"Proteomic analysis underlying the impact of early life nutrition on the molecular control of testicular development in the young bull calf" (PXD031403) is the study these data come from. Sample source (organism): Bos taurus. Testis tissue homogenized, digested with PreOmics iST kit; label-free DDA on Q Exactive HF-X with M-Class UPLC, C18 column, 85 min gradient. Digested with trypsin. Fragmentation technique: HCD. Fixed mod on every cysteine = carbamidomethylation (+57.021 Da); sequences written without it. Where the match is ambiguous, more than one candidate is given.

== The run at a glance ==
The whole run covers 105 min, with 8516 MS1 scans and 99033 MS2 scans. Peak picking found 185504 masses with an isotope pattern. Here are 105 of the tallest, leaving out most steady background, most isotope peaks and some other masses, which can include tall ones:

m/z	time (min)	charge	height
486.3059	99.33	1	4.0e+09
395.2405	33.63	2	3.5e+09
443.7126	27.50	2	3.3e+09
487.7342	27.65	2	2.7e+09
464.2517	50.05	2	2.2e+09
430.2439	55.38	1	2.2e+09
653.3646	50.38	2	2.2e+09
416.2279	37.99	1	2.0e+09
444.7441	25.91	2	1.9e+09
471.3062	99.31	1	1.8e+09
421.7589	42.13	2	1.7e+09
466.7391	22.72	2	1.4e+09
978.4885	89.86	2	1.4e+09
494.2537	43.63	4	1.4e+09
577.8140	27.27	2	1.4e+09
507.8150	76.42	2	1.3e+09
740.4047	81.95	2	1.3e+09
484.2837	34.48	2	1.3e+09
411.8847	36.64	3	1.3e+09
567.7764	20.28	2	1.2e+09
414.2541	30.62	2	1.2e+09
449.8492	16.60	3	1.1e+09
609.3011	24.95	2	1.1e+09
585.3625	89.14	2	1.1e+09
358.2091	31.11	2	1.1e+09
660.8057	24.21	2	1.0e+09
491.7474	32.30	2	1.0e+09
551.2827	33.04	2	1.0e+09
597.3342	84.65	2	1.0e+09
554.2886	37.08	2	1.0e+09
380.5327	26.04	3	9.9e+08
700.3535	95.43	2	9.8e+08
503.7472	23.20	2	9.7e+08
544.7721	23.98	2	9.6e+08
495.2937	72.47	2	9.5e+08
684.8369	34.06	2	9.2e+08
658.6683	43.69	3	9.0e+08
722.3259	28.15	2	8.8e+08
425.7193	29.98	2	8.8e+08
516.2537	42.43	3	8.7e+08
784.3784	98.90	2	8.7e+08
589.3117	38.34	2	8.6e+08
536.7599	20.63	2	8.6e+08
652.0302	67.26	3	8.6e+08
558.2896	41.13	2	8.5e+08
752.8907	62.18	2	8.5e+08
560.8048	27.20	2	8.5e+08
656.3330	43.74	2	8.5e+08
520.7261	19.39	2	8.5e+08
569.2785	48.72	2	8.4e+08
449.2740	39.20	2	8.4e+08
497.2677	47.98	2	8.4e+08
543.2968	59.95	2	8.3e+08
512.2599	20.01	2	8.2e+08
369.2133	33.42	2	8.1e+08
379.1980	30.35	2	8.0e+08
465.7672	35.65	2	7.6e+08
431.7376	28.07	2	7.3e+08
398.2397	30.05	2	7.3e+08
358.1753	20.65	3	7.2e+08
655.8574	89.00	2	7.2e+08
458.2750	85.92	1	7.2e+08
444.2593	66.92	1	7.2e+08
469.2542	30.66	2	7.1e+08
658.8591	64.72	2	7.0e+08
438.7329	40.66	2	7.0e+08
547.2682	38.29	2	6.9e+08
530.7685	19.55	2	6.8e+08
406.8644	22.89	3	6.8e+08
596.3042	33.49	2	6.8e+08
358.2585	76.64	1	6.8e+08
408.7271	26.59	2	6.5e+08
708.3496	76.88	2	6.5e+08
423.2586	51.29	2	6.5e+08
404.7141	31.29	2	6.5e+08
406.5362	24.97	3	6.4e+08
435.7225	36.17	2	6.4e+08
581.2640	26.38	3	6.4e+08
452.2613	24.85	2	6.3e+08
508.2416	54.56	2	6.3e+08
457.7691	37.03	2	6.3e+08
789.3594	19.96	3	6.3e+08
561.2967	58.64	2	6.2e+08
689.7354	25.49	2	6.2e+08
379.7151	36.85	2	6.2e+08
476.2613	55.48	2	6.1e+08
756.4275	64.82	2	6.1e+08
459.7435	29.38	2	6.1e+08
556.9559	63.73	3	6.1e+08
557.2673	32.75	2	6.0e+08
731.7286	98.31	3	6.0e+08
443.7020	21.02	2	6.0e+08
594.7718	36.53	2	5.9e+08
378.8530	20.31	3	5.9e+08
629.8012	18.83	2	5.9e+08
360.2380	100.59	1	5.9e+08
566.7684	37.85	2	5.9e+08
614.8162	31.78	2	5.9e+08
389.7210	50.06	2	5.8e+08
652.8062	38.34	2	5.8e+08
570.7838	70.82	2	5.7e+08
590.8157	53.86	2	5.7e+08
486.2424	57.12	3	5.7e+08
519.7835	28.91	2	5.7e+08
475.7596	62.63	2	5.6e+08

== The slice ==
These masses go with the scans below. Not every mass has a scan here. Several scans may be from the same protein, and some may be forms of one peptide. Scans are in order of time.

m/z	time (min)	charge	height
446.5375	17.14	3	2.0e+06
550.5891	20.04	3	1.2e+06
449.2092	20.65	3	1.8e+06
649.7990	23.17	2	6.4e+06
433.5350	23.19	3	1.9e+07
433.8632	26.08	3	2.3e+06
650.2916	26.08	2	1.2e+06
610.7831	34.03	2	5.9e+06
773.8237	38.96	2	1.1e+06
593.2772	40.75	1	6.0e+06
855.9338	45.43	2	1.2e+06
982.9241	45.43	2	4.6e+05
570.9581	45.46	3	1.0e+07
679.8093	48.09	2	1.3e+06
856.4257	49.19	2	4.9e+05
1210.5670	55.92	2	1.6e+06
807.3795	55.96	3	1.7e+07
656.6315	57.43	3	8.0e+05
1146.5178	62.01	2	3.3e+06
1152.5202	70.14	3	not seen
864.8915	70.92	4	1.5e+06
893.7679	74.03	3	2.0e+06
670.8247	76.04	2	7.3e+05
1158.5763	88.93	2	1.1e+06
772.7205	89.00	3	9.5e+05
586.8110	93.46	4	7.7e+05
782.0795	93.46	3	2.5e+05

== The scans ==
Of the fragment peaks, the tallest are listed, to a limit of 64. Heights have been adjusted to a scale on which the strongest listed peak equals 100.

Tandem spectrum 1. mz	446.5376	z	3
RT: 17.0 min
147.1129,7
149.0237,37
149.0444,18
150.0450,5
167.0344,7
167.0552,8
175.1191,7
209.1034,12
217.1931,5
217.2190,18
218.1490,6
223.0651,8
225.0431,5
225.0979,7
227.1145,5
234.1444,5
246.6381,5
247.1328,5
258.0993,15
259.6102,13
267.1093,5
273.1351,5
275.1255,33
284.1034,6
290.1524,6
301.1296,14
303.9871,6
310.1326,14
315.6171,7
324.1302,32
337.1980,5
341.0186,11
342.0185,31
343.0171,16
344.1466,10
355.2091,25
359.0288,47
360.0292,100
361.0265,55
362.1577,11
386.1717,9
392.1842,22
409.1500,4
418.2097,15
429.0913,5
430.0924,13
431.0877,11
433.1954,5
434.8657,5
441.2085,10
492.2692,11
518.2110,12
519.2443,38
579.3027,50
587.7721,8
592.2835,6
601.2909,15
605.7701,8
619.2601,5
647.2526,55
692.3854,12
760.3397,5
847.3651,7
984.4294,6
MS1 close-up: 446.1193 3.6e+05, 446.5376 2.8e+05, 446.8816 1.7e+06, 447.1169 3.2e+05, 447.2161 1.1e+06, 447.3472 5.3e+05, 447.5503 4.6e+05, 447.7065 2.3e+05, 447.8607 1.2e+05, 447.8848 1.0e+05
Proposed sequence: YHSDFNRQDR [0.90]
Source protein: Scaffold attachment factor B (SAFB, A0AAF6DM79)
Peak annotations: {"y1": 175.1191, "a2": 273.1351, "b2": 301.1296, "y9^3+": 392.1842, "y3": 418.2097, "y8^2+": 519.2443, "y9^2+": 587.7721}

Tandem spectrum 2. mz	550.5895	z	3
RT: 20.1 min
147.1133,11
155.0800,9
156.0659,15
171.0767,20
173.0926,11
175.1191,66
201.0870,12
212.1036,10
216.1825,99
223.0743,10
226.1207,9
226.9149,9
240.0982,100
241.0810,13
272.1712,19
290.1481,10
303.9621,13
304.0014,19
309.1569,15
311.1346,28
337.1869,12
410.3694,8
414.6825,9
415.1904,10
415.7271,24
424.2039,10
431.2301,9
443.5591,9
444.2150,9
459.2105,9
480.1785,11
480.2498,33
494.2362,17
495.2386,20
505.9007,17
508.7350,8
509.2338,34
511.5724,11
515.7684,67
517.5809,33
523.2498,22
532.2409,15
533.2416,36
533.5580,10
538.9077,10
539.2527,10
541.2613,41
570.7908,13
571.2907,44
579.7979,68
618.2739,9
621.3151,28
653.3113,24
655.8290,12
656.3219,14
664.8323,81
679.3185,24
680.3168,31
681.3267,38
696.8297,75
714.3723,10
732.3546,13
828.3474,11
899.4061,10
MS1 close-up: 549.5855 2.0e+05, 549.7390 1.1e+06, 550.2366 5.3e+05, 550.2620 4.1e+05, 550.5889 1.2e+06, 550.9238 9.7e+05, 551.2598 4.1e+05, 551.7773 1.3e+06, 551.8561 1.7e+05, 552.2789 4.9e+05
Proposed sequence: EQSM(ox)QAELERQER [0.99]
Source protein: Scaffold attachment factor B (SAFB, A0AAF6DM79)
Peak annotations: {"y1": 175.1191, "b2-18": 240.0982, "b2-17": 241.0810, "y3-17": 415.1904, "y6^2+": 415.7271, "y7^2+": 480.2498, "y8^2+": 515.7684, "y9-18^2+": 570.7908, "y4-17": 571.2907, "y9^2+": 579.7979, "y10-64^2+": 621.3151, "y10^2+": 653.3113, "y11-64^2+": 664.8323, "y11^2+": 696.8297}

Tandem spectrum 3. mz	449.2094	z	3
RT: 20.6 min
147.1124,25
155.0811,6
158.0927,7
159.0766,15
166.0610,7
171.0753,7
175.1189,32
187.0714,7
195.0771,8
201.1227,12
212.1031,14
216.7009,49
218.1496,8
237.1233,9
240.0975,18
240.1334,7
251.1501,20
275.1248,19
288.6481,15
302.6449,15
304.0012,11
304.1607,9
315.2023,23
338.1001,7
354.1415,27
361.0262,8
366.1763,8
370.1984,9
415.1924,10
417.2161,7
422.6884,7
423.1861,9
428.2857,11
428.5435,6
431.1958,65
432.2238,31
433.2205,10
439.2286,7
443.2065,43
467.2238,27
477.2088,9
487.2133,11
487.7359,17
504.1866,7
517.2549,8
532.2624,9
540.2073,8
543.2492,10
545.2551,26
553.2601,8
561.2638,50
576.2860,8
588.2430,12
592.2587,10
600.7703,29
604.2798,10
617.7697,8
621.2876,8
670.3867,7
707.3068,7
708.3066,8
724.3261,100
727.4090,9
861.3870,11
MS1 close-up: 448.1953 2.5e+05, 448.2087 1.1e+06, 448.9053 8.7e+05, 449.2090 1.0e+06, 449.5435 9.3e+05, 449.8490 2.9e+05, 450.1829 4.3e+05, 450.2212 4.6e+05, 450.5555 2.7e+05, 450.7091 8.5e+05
Proposed sequence: QQDLHYEQER [0.99]
Source protein: a variant or close relative of Scaffold attachment factor B (SAFB, A0AAF6DM79)
Peak annotations: {"y1-17": 158.0927, "y1": 175.1189, "b2-17": 240.0975, "int. LH": 251.1501, "b5-18^2+": 302.6449, "y2": 304.1607, "b3-18": 354.1415, "int. DLH": 366.1763, "y3-17": 415.1924, "y6-17^2+": 422.6884, "y6^2+": 431.1958, "y3": 432.2238, "p-18^3+": 443.2065, "b4-18": 467.2238, "y7^2+": 487.7359, "y4-18": 543.2492, "y8^2+": 545.2551, "y4": 561.2638, "y9-17^2+": 600.7703, "b5-18": 604.2798, "y5-17": 707.3068, "y5": 724.3261, "y6": 861.3870}
Further peaks fit a co-eluting peptide: HHIETGGGQLPAK/3 at m/z 448.91, with y1 147.1124, y2 218.1496, b2 275.1248, y3 315.2023, y4 428.2857, b4 517.2549, y7 670.3867, y8 727.4090

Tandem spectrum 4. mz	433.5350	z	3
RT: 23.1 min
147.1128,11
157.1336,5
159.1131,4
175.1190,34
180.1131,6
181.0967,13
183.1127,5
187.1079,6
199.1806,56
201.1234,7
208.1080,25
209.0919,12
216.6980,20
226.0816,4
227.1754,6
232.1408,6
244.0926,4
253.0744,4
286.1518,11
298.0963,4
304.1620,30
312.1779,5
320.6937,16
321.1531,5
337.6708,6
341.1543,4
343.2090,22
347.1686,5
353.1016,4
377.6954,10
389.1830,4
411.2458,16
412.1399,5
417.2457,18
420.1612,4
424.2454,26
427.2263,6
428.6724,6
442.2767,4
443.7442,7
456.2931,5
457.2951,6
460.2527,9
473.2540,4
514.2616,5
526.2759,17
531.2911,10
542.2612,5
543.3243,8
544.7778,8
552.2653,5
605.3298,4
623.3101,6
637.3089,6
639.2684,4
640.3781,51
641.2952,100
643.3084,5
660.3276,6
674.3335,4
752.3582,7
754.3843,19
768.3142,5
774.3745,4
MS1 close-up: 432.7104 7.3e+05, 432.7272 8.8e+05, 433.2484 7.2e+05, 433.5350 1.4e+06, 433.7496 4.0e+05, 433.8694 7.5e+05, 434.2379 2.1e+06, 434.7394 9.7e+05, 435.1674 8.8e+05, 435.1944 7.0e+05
Proposed sequence: NCHLNENIER [0.99]
Source protein: Isopentenyl-diphosphate Delta-isomerase 1 (IDI1, Q1LZ95)
Peak annotations: {"y1": 175.1190, "y2-18": 286.1518, "y2": 304.1620, "b3": 412.1399, "y3": 417.2457, "y4-17": 514.2616, "y4": 531.2911, "b5": 639.2684, "y5-17": 643.3084, "y5": 660.3276, "b6": 768.3142, "y6": 774.3745}

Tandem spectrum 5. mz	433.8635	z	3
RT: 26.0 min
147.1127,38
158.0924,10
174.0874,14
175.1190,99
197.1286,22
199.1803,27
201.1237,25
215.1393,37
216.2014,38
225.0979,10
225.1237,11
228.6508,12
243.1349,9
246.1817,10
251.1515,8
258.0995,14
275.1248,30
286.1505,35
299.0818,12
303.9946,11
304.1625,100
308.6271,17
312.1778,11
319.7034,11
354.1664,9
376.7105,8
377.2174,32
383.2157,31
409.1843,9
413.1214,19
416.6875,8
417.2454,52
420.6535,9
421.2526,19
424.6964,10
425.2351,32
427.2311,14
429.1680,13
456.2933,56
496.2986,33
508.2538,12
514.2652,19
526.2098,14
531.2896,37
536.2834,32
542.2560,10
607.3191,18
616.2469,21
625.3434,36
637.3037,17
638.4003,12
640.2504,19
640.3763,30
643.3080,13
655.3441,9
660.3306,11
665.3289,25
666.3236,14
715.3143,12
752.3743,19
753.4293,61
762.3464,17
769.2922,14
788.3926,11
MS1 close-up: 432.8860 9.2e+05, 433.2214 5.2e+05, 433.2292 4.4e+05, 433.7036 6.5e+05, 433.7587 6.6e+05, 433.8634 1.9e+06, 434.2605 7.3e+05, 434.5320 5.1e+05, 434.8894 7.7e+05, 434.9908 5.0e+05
Against scan 4, this peptide measures about 0.99 Da heavier. Recurring here: scan 4's y1, y2, y3, y4 and y5. Shifted by that mass: that scan's b3 to 413.1214, b5 to 640.2504, b6 to 769.2922.
Proposed sequence: N(deam)CHLNENIER [0.98]
Source protein: Isopentenyl-diphosphate Delta-isomerase 1 (IDI1, Q1LZ95)
Peak annotations: {"y1-17": 158.0924, "y1": 175.1190, "y2-18": 286.1505, "y2": 304.1625, "b3": 413.1214, "y3": 417.2454, "y4-17": 514.2652, "b4": 526.2098, "y4": 531.2896, "b5": 640.2504, "y5-17": 643.3080, "y5": 660.3306, "b6": 769.2922}

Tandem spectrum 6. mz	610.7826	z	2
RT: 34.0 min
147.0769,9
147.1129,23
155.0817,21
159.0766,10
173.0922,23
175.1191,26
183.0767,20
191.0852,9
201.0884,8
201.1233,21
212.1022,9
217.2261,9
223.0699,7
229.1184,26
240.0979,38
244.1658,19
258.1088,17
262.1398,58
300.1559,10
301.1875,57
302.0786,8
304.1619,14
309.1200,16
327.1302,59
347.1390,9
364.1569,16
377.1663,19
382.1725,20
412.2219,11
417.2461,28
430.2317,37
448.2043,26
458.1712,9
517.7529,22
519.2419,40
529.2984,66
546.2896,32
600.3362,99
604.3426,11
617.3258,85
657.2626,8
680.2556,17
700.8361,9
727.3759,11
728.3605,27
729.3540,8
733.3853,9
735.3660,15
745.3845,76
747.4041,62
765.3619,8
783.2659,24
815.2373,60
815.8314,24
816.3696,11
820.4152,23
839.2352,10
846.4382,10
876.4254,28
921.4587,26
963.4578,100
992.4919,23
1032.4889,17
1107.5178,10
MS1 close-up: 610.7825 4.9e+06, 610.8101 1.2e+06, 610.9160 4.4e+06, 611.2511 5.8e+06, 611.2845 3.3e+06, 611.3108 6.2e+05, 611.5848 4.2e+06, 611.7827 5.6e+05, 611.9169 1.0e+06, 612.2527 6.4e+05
Proposed sequence: EQSMQAELER [0.99]
Source protein: Scaffold attachment factor B (SAFB, A0AAF6DM79)
Peak annotations: {"y1": 175.1191, "b2-18": 240.0979, "b2": 258.1088, "y2": 304.1619, "b3-18": 327.1302, "int. QSM": 347.1390, "y3": 417.2461, "b4-18": 458.1712, "y4": 546.2896, "y5": 617.3258, "b6-18": 657.2626, "y6-18": 727.3759, "y6-17": 728.3605, "y6": 745.3845, "y7": 876.4254, "y8": 963.4578}
Further peaks fit a co-eluting peptide: IDATSESALASR/2 at m/z 610.81, with b2 229.1184, b3 300.1559, y6 604.3426, y7 733.3853, y8 820.4152, y9 921.4587

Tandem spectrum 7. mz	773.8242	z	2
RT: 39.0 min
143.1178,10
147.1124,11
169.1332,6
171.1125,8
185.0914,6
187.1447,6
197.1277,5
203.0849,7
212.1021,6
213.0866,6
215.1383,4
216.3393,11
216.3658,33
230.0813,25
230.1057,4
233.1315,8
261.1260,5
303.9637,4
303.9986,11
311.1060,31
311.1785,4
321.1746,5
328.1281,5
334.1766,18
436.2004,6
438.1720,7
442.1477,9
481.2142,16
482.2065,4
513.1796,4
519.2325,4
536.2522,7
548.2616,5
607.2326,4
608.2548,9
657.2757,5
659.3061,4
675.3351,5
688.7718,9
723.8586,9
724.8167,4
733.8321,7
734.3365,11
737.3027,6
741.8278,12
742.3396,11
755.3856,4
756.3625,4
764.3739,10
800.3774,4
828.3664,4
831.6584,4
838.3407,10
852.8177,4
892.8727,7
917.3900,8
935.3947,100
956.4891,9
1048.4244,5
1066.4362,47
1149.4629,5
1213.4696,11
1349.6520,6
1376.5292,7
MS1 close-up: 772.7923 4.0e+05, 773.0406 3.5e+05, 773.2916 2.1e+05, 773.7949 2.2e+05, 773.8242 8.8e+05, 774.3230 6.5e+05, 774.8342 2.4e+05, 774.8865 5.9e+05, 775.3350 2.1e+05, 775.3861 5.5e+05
Proposed sequence: AVYM(ox)MPTEGDDSSK [0.99]
Source protein: Ubiquitin carboxyl-terminal hydrolase 7 (USP7, A0AAA9RSD8)
Peak annotations: {"a2": 143.1178, "y1": 147.1124, "b2": 171.1125, "int. YM(ox)": 311.1060, "y3": 321.1746, "b3": 334.1766, "y4": 436.2004, "int. YM(ox)M": 442.1477, "b4": 481.2142, "y11^2+": 607.2326, "y6": 608.2548, "y12^2+": 688.7718, "y7": 737.3027, "p-64^2+": 741.8278, "y8": 838.3407, "y9-18": 917.3900, "y9": 935.3947, "y10-18": 1048.4244, "y10": 1066.4362, "y11": 1213.4696, "y12": 1376.5292}

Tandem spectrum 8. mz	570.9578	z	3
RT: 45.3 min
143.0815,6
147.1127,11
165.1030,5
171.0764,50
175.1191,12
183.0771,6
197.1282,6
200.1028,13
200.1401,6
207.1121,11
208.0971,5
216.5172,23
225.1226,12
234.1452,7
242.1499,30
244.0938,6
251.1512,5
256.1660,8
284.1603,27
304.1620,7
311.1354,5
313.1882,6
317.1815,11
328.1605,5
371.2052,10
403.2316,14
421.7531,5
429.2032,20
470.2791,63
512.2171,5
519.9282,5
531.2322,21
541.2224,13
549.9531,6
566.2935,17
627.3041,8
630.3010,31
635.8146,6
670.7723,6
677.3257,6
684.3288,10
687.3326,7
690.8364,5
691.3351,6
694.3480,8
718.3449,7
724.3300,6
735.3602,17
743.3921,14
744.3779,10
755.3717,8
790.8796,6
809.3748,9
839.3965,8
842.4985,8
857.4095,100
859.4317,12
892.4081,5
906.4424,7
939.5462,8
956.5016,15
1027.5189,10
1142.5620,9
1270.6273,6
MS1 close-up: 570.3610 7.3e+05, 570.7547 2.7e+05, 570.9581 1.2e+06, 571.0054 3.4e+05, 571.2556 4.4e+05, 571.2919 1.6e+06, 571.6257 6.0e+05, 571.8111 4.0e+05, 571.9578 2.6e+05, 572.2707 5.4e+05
Proposed sequence: LQAQQDAVNIVCHSK [0.99]
Source protein: 26S proteasome non-ATPase regulatory subunit 4 (PSMD4, Q58DA0)
Peak annotations: {"y1": 147.1127, "b2-17": 225.1226, "y2": 234.1452, "b2": 242.1499, "b3": 313.1882, "int. QAQ": 328.1605, "y3": 371.2052, "y4": 531.2322, "y11-17^2+": 627.3041, "y5": 630.3010, "y11^2+": 635.8146, "b6": 684.3288, "y12-18^2+": 690.8364, "y12-17^2+": 691.3351, "y13^2+": 735.3602, "y6": 743.3921, "b7": 755.3717, "y14-17^2+": 790.8796, "y8": 956.5016, "y9": 1027.5189, "y10": 1142.5620, "y11": 1270.6273}
Further peaks fit a co-eluting peptide: FQSSHHPSDM(ox)TSLDQYVER/4 at m/z 570.76, with y1 175.1191, y2 304.1620, y3 403.2316, y4 566.2935, y5 694.3480, y6 809.3748

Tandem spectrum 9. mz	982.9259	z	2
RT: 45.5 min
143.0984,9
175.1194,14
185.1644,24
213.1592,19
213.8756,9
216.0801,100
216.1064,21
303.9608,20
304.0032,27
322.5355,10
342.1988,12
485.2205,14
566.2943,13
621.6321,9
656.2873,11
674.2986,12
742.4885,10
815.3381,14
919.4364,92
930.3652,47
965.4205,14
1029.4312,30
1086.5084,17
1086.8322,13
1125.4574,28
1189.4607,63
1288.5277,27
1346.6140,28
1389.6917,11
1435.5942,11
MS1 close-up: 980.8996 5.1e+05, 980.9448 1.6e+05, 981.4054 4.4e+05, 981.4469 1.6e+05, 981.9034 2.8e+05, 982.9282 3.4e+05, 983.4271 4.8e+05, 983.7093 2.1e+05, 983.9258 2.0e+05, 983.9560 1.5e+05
Proposed sequence: VLESTM(ox)VCVDNSEYM(ox)R [0.99]
Source protein: 26S proteasome non-ATPase regulatory subunit 4 (PSMD4, Q58DA0)
Peak annotations: {"y1": 175.1194, "a2": 185.1644, "b2": 213.1592, "b3": 342.1988, "y3": 485.2205, "y6": 815.3381, "y7": 930.3652, "y8": 1029.4312, "b10-64": 1086.5084, "y9-64": 1125.4574, "y9": 1189.4607, "y10": 1288.5277}

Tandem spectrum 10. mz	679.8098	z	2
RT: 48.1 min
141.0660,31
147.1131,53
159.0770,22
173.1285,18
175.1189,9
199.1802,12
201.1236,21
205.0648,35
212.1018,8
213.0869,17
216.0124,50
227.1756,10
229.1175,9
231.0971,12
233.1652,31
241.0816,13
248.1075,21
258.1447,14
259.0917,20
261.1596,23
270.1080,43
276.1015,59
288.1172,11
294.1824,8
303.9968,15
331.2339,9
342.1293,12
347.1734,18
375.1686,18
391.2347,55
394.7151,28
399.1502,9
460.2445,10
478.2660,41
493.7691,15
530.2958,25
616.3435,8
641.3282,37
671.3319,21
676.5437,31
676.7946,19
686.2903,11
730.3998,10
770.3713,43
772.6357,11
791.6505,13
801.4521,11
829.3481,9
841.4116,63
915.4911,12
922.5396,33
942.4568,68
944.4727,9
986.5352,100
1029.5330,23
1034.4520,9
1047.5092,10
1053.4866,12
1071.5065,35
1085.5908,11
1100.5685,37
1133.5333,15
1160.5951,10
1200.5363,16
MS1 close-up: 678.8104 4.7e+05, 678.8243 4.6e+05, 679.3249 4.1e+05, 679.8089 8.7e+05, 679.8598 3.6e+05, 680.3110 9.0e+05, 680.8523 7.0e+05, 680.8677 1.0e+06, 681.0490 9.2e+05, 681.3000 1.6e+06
Proposed sequence: GTEETAEYSPFK [0.99]
Source protein: Androgen receptor (AR, A0A3Q1M5F4)
Peak annotations: {"b2-18": 141.0660, "y1": 147.1131, "b2": 159.0770, "b3-18": 270.1080, "b3": 288.1172, "y2": 294.1824, "y3": 391.2347, "b4-18": 399.1502, "y4": 478.2660, "y5": 641.3282, "y6": 770.3713, "y7": 841.4116, "y8": 942.4568, "y9-18": 1053.4866, "y9": 1071.5065, "y10": 1200.5363}

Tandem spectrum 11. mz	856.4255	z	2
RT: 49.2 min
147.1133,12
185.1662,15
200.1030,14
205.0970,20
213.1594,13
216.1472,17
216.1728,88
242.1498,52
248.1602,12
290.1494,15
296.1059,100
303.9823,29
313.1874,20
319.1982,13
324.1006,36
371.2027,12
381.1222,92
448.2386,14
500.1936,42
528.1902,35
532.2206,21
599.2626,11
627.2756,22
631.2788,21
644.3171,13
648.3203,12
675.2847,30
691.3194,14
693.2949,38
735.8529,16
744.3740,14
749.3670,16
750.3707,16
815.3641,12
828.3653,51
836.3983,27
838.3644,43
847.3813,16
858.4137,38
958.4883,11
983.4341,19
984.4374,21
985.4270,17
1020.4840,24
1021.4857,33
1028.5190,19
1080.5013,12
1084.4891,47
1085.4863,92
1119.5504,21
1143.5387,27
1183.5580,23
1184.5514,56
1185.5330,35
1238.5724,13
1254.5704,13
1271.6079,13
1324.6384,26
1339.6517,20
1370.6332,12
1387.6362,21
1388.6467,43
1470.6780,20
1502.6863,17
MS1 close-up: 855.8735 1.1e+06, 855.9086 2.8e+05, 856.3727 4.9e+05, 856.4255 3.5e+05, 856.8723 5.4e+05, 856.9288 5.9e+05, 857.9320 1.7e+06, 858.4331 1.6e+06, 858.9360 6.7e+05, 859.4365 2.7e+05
Proposed sequence: unidentified

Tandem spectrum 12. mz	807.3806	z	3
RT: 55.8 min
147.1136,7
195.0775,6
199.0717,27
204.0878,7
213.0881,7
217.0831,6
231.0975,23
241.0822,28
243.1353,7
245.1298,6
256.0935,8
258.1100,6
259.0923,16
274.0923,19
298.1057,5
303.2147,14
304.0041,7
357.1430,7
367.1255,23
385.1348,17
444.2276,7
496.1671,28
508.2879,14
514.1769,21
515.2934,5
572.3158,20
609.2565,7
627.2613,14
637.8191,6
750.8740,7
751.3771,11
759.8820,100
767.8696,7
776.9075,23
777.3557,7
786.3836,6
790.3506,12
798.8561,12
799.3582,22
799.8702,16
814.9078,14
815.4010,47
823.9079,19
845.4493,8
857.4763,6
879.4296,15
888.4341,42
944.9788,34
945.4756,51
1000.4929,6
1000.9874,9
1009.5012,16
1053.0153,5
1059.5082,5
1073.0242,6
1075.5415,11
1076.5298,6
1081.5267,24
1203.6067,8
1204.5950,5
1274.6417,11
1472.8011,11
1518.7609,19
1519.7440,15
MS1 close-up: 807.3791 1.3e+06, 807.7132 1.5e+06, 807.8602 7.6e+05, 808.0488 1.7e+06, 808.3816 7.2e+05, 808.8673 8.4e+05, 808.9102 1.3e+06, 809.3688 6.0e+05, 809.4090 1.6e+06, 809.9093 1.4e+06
Proposed sequence: EEGSELEQPFAQETSSVGPDRK [0.99]
Source protein: Scaffold attachment factor B (SAFB, A0AAF6DM79)
Peak annotations: {"y1": 147.1136, "int. SE-18": 199.0717, "int. PD": 213.0881, "int. SE": 217.0831, "a2": 231.0975, "b2-18": 241.0822, "int. EL": 243.1353, "int. PF": 245.1298, "int. EQ": 258.1100, "b2": 259.0923, "b3-18": 298.1057, "y2": 303.2147, "b4-18": 385.1348, "int. QPFA": 444.2276, "b5-18": 514.1769, "y4": 515.2934, "y5": 572.3158, "b6-18": 627.2613, "y12^2+": 637.8191, "y14-18^2+": 750.8740, "y14-17^2+": 751.3771, "y14^2+": 759.8820, "y15-18^2+": 814.9078, "y15-17^2+": 815.4010, "y15^2+": 823.9079, "y8": 845.4493, "y16-18^2+": 879.4296, "y16^2+": 888.4341, "y17^2+": 944.9788, "y17^2+ iso1": 945.4756, "y18-18^2+": 1000.4929, "y18-17^2+": 1000.9874, "y18^2+": 1009.5012, "y19^2+": 1053.0153, "y20-17^2+": 1073.0242, "y10": 1075.5415, "y20^2+": 1081.5267, "y11": 1203.6067, "y12": 1274.6417, "y14": 1518.7609}

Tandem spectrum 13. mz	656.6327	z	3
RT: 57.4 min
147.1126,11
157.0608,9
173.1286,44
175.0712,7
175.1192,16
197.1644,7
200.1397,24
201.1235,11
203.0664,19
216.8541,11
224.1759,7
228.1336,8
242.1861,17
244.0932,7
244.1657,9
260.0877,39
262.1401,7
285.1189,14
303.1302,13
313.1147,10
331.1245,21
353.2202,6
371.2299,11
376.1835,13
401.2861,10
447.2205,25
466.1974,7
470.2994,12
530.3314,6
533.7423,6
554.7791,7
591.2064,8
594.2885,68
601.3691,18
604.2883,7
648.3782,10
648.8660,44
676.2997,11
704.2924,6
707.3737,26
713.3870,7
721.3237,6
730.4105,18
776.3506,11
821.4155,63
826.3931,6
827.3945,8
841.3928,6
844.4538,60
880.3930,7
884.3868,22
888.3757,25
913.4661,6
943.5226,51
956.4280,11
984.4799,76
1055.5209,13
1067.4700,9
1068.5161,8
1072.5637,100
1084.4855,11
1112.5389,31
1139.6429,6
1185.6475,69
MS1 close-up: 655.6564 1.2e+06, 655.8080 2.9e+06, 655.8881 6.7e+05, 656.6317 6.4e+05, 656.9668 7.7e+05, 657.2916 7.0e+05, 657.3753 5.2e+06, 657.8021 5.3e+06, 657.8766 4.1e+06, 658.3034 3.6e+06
Proposed sequence: none found
Part of the spectrum fits: KLEVNEAELLR/2 at m/z 657.37, with y1 175.1192, b2 242.1861, b3 371.2299, y3 401.2861, b4 470.2994, y4 530.3314, y5 601.3691, b6 713.3870, y6 730.4105, y7 844.4538, b8 913.4661, y8 943.5226, y9 1072.5637, y10 1185.6475

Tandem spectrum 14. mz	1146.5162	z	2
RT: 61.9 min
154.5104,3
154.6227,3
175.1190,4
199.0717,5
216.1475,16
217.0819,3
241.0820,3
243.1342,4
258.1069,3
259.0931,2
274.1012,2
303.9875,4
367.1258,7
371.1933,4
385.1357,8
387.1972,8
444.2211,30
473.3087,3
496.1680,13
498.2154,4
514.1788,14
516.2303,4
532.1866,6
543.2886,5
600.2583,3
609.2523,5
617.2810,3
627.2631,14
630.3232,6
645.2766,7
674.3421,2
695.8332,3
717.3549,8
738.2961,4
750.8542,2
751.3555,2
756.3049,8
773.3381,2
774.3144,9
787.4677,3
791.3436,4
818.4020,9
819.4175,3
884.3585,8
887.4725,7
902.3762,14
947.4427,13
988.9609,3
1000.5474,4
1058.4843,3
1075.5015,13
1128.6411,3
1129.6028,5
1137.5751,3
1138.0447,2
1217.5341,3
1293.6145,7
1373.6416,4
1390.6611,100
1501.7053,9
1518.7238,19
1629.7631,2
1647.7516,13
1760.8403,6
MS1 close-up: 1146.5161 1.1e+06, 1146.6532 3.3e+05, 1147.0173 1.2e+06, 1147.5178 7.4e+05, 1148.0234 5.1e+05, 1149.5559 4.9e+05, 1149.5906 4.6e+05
Compared with scan 12, this peptide measures about 128.10 Da lighter. Shared peaks include scan 12's b2. Shifted by that mass: that scan's y2 to 175.1190 (y1 here), y4 to 387.1972 (y3 here), y5 to 444.2211 (y4 here), y8 to 717.3549 (y7 here), y10 to 947.4427 (y9 here).
Proposed sequence: EEGSELEQPFAQETSSVGPDR [0.99]
Source protein: Scaffold attachment factor B (SAFB, A0AAF6DM79)
Peak annotations: {"y1": 175.1190, "int. SE-18": 199.0717, "int. SE": 217.0819, "b2-18": 241.0820, "int. EL": 243.1342, "int. EQ": 258.1069, "b2": 259.0931, "int. EGS": 274.1012, "int. LEQ": 371.1933, "b4-18": 385.1357, "y3": 387.1972, "y4": 444.2211, "b5-18": 514.1788, "b5": 532.1866, "y5": 543.2886, "a6": 617.2810, "b6-18": 627.2631, "y6": 630.3232, "b6": 645.2766, "y13^2+": 695.8332, "y7": 717.3549, "y14-18^2+": 750.8542, "y14-17^2+": 751.3555, "b7-18": 756.3049, "b7": 774.3144, "y8": 818.4020, "b8-18": 884.3585, "b8": 902.3762, "y9": 947.4427, "y18^2+": 988.9609, "y10-17": 1058.4843, "y10": 1075.5015, "b11": 1217.5341, "y12": 1293.6145, "y13-17": 1373.6416, "y13": 1390.6611, "y14-17": 1501.7053, "y14": 1518.7238, "y15-18": 1629.7631, "y15": 1647.7516, "y16": 1760.8403}

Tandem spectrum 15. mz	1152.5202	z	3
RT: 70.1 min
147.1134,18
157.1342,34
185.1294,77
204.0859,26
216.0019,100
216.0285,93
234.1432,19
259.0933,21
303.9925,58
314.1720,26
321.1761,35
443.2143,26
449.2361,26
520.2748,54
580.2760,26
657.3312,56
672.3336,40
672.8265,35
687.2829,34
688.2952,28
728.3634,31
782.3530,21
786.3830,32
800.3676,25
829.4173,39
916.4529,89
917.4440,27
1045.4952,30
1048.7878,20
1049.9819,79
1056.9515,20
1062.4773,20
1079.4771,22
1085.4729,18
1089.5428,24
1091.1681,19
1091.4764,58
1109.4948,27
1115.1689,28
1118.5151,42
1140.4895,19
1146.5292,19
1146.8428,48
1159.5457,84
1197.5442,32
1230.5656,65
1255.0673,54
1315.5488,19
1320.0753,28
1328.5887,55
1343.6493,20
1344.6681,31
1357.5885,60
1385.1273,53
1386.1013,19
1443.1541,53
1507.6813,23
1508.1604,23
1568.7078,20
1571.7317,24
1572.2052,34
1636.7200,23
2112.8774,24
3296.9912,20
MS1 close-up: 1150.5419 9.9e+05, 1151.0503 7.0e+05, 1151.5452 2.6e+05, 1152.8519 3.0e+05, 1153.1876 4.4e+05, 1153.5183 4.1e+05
Proposed sequence: LAEEEDLFDSAHPEEGDLDLANESTAHAQSSK [0.99]
Source protein: Scaffold attachment factor B (SAFB, A0AAF6DM79)
Peak annotations: {"y1": 147.1134, "a2": 157.1342, "b2": 185.1294, "y2": 234.1432, "int. EE": 259.0933, "b3": 314.1720, "y3": 321.1761, "b4": 443.2143, "y4": 449.2361, "y5": 520.2748, "y11^2+": 580.2760, "y6": 657.3312, "y13^2+": 672.3336, "b6": 687.2829, "y7": 728.3634, "b7-18": 782.3530, "y15^2+": 786.3830, "b7": 800.3676, "y8": 829.4173, "y9": 916.4529, "y10": 1045.4952, "y20^2+": 1049.9819, "b19^2+": 1056.9515, "b9": 1062.4773, "y21-18^2+": 1109.4948, "y21^2+": 1118.5151, "p-18^3+": 1146.5292, "p-17^3+": 1146.8428, "y11": 1159.5457, "y23^2+": 1197.5442, "y12": 1230.5656, "y24^2+": 1255.0673, "y25-17^2+": 1320.0753, "y25^2+": 1328.5887, "y13": 1343.6493, "b12": 1357.5885, "y26^2+": 1385.1273, "b19": 2112.8774}

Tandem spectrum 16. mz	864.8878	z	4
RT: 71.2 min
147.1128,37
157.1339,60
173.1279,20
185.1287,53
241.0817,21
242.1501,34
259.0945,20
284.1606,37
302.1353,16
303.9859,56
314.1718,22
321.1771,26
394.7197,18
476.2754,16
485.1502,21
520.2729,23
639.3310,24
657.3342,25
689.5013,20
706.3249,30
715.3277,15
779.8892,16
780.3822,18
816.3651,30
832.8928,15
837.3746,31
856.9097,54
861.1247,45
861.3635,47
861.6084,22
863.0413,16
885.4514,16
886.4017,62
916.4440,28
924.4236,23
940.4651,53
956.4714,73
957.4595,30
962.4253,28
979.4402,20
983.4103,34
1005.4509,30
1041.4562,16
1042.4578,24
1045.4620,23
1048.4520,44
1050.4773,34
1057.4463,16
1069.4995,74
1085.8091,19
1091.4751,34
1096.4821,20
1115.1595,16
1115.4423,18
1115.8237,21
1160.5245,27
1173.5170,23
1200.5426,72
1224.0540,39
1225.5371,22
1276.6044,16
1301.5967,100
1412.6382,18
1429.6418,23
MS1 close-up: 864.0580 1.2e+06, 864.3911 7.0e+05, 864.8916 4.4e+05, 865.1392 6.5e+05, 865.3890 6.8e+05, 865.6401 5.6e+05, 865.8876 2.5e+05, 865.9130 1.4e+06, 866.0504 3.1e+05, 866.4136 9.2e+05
Relative to scan 15, this peptide measures about 0.98 Da heavier. Recurring here: scan 15's b2, b3, y1, y3, y5, y6 and y9. Shifted by that mass, divided by the ion's charge: that scan's y11 to 1160.5245, y20^2+ to 1050.4773.
Proposed sequence: LAEEEDLFDSAHPEEGDLDLAN(deam)ESTAHAQSSK [0.80] / another sequence or form [0.20]
Source protein: Scaffold attachment factor B (SAFB, A0AAF6DM79), if the peptide is right
Peak annotations: {"y1": 147.1128, "a2": 157.1339, "b2": 185.1287, "b3": 314.1718, "y3": 321.1771, "y5": 520.2729, "y6-18": 639.3310, "y6": 657.3342, "y24^3+": 837.3746, "y25^3+": 886.4017, "y9": 916.4440, "y27^3+": 962.4253, "y28^3+": 1005.4509, "y20-18^2+": 1041.4562, "y29^3+": 1048.4520, "y20^2+": 1050.4773, "y30^3+": 1091.4751, "y31^3+": 1115.1595, "y11": 1160.5245}

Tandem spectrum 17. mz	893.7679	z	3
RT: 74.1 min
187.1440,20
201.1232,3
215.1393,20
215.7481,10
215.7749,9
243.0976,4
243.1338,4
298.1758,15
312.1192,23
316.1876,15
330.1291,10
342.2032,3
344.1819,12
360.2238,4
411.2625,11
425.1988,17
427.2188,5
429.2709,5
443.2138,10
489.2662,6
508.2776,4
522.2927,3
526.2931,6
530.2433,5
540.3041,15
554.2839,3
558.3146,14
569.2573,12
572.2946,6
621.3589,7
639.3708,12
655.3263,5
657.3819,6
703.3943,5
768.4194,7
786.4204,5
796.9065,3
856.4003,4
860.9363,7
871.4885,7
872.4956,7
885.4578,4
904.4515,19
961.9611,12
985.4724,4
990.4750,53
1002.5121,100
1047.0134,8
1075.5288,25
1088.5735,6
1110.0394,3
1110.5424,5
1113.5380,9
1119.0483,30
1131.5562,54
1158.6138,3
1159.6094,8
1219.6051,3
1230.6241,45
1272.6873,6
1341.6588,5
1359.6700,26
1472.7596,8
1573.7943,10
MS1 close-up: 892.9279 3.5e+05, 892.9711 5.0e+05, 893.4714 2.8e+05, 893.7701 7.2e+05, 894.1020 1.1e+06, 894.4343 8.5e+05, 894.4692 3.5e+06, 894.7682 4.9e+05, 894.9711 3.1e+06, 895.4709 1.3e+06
Proposed sequence: (ac)-AESLSGLGDSGAAGAAALSSASSETGTRR [0.90]
Source protein: Scaffold attachment factor B (SAFB, A0AAF6DM79)
Peak annotations: {"b2": 243.0976, "b3-18": 312.1192, "b3": 330.1291, "b4-18": 425.1988, "b4": 443.2138, "b5": 530.2433, "b6-18": 569.2573, "y17^2+": 796.9065, "y19^2+": 860.9363, "y20^2+": 904.4515, "y21^2+": 961.9611, "y22^2+": 990.4750, "y23^2+": 1047.0134, "y24^2+": 1075.5288, "y25-18^2+": 1110.0394, "y25-17^2+": 1110.5424, "y25^2+": 1119.0483}
Further peaks fit a co-eluting peptide: TITLEVEPSDTIENVK/2 at m/z 894.47, with b2 215.1393, b3 316.1876, y3 360.2238, b4 429.2709, y4 489.2662, b5 558.3146, b6 657.3819, y6 703.3943, b7 786.4204, y9 1002.5121, y10 1131.5562, y11 1230.6241, y12 1359.6700, y13 1472.7596, y14 1573.7943

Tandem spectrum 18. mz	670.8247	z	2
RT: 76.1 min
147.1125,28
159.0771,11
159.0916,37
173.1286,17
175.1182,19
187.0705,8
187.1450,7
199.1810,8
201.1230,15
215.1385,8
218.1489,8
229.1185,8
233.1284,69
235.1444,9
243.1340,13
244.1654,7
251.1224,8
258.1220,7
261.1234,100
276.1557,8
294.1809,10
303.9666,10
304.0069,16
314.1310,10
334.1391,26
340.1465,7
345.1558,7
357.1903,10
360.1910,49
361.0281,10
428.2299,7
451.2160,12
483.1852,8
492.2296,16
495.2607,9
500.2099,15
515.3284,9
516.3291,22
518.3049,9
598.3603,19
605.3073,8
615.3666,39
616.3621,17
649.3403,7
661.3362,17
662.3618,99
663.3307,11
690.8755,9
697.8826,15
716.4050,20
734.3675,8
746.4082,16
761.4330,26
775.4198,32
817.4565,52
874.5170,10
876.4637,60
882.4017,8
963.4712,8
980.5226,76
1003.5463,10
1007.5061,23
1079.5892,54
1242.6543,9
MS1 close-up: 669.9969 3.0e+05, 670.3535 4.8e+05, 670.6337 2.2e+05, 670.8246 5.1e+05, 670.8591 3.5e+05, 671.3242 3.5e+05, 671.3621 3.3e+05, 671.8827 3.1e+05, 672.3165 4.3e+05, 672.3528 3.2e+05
Proposed sequence: ADFMTLGLSEEK [0.99]
Source protein: COMM domain-containing protein 7 (COMMD7, Q3MHX1)
Peak annotations: {"y1": 147.1125, "a2": 159.0771, "b2": 187.0705, "y2": 276.1557, "b3": 334.1391, "y4": 492.2296, "y5": 605.3073, "y7": 775.4198, "y8": 876.4637, "y9": 1007.5061}

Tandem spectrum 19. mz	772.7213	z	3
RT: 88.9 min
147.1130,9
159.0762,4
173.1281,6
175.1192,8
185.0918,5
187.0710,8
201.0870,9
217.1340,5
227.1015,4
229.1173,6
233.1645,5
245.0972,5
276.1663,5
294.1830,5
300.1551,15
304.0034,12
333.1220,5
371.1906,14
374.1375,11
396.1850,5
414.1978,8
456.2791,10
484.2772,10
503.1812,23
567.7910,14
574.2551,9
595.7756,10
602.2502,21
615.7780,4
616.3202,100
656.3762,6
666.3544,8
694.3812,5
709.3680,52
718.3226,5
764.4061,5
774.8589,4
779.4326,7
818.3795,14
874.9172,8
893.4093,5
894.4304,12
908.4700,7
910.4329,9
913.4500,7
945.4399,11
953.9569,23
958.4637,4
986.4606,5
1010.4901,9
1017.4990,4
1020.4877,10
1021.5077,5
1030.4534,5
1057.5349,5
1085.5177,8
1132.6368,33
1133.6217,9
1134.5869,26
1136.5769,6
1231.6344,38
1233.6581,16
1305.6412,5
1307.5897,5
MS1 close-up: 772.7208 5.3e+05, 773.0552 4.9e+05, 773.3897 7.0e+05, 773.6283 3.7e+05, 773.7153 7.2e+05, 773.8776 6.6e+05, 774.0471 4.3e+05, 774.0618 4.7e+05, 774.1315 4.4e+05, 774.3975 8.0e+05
Proposed sequence: AELGIPM(ox)EEVPPEEINYLTR [0.99]
Source protein: Isopentenyl-diphosphate Delta-isomerase 1 (IDI1, Q1LZ95)
Peak annotations: {"y1": 175.1192, "b2": 201.0870, "y2": 276.1663, "int. VPP": 294.1830, "int. ELG": 300.1551, "b4": 371.1906, "int. PM(ox)E": 374.1375, "a5": 456.2791, "b5": 484.2772, "int. PM(ox)EE": 503.1812, "y9^2+": 567.7910, "int. PM(ox)EEV": 602.2502, "y10^2+": 616.3202, "y5": 666.3544, "y6": 779.4326, "y7": 908.4700, "b9": 986.4606, "y8-17": 1020.4877, "b10": 1085.5177, "y9": 1134.5869, "y10": 1231.6344}

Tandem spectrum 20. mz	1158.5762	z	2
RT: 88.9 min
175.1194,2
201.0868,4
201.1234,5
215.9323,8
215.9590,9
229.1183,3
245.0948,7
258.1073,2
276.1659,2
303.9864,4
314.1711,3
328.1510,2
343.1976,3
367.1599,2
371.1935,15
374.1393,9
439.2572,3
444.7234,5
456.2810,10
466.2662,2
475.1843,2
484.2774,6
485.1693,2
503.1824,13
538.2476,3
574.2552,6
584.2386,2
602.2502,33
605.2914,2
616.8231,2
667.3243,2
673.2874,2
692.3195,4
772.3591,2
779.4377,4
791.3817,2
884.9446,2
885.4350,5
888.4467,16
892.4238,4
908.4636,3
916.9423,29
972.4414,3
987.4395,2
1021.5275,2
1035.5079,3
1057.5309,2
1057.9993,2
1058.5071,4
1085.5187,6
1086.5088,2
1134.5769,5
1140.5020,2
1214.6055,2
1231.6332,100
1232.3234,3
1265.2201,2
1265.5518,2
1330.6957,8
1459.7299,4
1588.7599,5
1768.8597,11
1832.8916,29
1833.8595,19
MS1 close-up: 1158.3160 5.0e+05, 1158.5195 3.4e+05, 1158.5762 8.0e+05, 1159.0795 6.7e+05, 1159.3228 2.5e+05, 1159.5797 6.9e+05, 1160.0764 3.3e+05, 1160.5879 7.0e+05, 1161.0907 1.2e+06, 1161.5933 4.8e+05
Same neutral mass as scan 19, in a different charge state and at about the same time. Recurring here: scan 19's b4, b5, b10, y1, y2, y6, y9 and y10.
Proposed sequence: AELGIPM(ox)EEVPPEEINYLTR [0.99]
Source protein: Isopentenyl-diphosphate Delta-isomerase 1 (IDI1, Q1LZ95)
Peak annotations: {"y1": 175.1194, "b2": 201.0868, "int. EV-28": 201.1234, "int. EV": 229.1183, "int. PM(ox)": 245.0948, "y2": 276.1659, "b3": 314.1711, "a4": 343.1976, "b4": 371.1935, "int. PM(ox)E": 374.1393, "a5": 456.2810, "b5-18": 466.2662, "b5": 484.2774, "int. PM(ox)EE": 503.1824, "int. PM(ox)EEV": 602.2502, "y6": 779.4377, "y15-64^2+": 884.9446, "y15^2+": 916.9423, "a10": 1057.5309, "b10": 1085.5187, "y9": 1134.5769, "y10-17": 1214.6055, "y10": 1231.6332, "y11": 1330.6957, "y12": 1459.7299, "y15": 1832.8916}

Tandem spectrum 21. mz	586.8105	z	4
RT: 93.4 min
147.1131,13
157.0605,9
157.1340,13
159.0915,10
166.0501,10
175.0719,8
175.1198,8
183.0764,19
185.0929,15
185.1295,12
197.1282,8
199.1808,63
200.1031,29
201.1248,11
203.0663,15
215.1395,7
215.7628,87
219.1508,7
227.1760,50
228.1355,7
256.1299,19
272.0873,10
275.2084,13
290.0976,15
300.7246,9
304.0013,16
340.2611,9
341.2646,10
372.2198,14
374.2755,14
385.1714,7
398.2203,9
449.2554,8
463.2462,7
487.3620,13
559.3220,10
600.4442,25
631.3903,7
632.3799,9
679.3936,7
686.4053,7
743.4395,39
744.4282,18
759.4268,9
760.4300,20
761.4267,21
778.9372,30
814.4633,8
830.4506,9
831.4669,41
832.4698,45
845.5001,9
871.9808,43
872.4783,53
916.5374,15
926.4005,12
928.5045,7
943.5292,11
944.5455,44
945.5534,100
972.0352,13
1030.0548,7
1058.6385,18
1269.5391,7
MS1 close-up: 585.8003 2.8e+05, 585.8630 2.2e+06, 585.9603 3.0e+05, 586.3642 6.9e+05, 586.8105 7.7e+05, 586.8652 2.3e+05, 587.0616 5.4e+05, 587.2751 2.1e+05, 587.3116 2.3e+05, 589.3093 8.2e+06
Proposed sequence: AQSDSIWGEHEIDYILLVKK [0.99]
Source protein: Isopentenyl-diphosphate Delta-isomerase 1 (IDI1, Q1LZ95)
Peak annotations: {"y1": 147.1131, "W immonium": 159.0915, "b2-17": 183.0764, "b2": 200.1031, "y2": 275.2084, "y5^2+": 300.7246, "y3": 374.2755, "y4": 487.3620, "y5": 600.4442, "y13^2+": 778.9372, "y14^2+": 871.9808, "y14^2+ iso1": 872.4783, "y15^2+": 928.5045, "y16^2+": 972.0352}

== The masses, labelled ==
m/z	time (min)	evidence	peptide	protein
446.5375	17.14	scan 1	YHSDFNRQDR	SAFB
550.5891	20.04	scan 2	EQSM(ox)QAELERQER	SAFB
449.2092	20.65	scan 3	QQDLHYEQER	a variant or close relative of SAFB
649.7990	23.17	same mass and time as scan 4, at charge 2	NCHLNENIER	IDI1
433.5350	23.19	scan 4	NCHLNENIER	IDI1
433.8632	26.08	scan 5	N(deam)CHLNENIER	IDI1
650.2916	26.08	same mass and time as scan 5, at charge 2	N(deam)CHLNENIER	IDI1
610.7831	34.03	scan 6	EQSMQAELER	SAFB
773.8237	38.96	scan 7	AVYM(ox)MPTEGDDSSK	USP7
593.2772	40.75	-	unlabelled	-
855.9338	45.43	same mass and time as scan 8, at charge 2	LQAQQDAVNIVCHSK	PSMD4
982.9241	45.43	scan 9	VLESTM(ox)VCVDNSEYM(ox)R	PSMD4
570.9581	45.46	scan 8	LQAQQDAVNIVCHSK	PSMD4
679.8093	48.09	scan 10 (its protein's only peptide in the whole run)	GTEETAEYSPFK	Androgen receptor (A0A3Q1M5F4) (rests on one peptide)
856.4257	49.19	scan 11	unlabelled	-
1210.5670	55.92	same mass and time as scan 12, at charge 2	EEGSELEQPFAQETSSVGPDRK	SAFB
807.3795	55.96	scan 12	EEGSELEQPFAQETSSVGPDRK	SAFB
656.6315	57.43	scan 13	unlabelled	-
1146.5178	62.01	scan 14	EEGSELEQPFAQETSSVGPDR	SAFB
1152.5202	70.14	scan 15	LAEEEDLFDSAHPEEGDLDLANESTAHAQSSK	SAFB
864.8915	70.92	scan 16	LAEEEDLFDSAHPEEGDLDLAN(deam)ESTAHAQSSK (uncertain)	SAFB, if the peptide is right
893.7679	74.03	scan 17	(ac)-AESLSGLGDSGAAGAAALSSASSETGTRR	SAFB
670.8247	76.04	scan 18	ADFMTLGLSEEK	COMMD7
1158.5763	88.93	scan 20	AELGIPM(ox)EEVPPEEINYLTR	IDI1
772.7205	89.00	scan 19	AELGIPM(ox)EEVPPEEINYLTR	IDI1
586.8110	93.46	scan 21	AQSDSIWGEHEIDYILLVKK	IDI1
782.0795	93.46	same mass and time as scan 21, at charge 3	AQSDSIWGEHEIDYILLVKK	IDI1

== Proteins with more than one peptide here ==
- Scans 1, 2, 3, 6, 12, 14, 15 and 17: 8 peptides of Scaffold attachment factor B (SAFB, A0AAF6DM79) or of its close relatives. Scan 16 may belong here too.
- Scans 4, 5, 19, 20 and 21: 3 peptides of Isopentenyl-diphosphate Delta-isomerase 1 (IDI1, Q1LZ95). These scans cover residues 38-47, 114-133 and 138-157 of its 227 residues.
- Scans 8 and 9: 2 peptides of 26S proteasome non-ATPase regulatory subunit 4 (PSMD4, Q58DA0). These scans cover residues 2-17 and 26-40 of its 382 residues.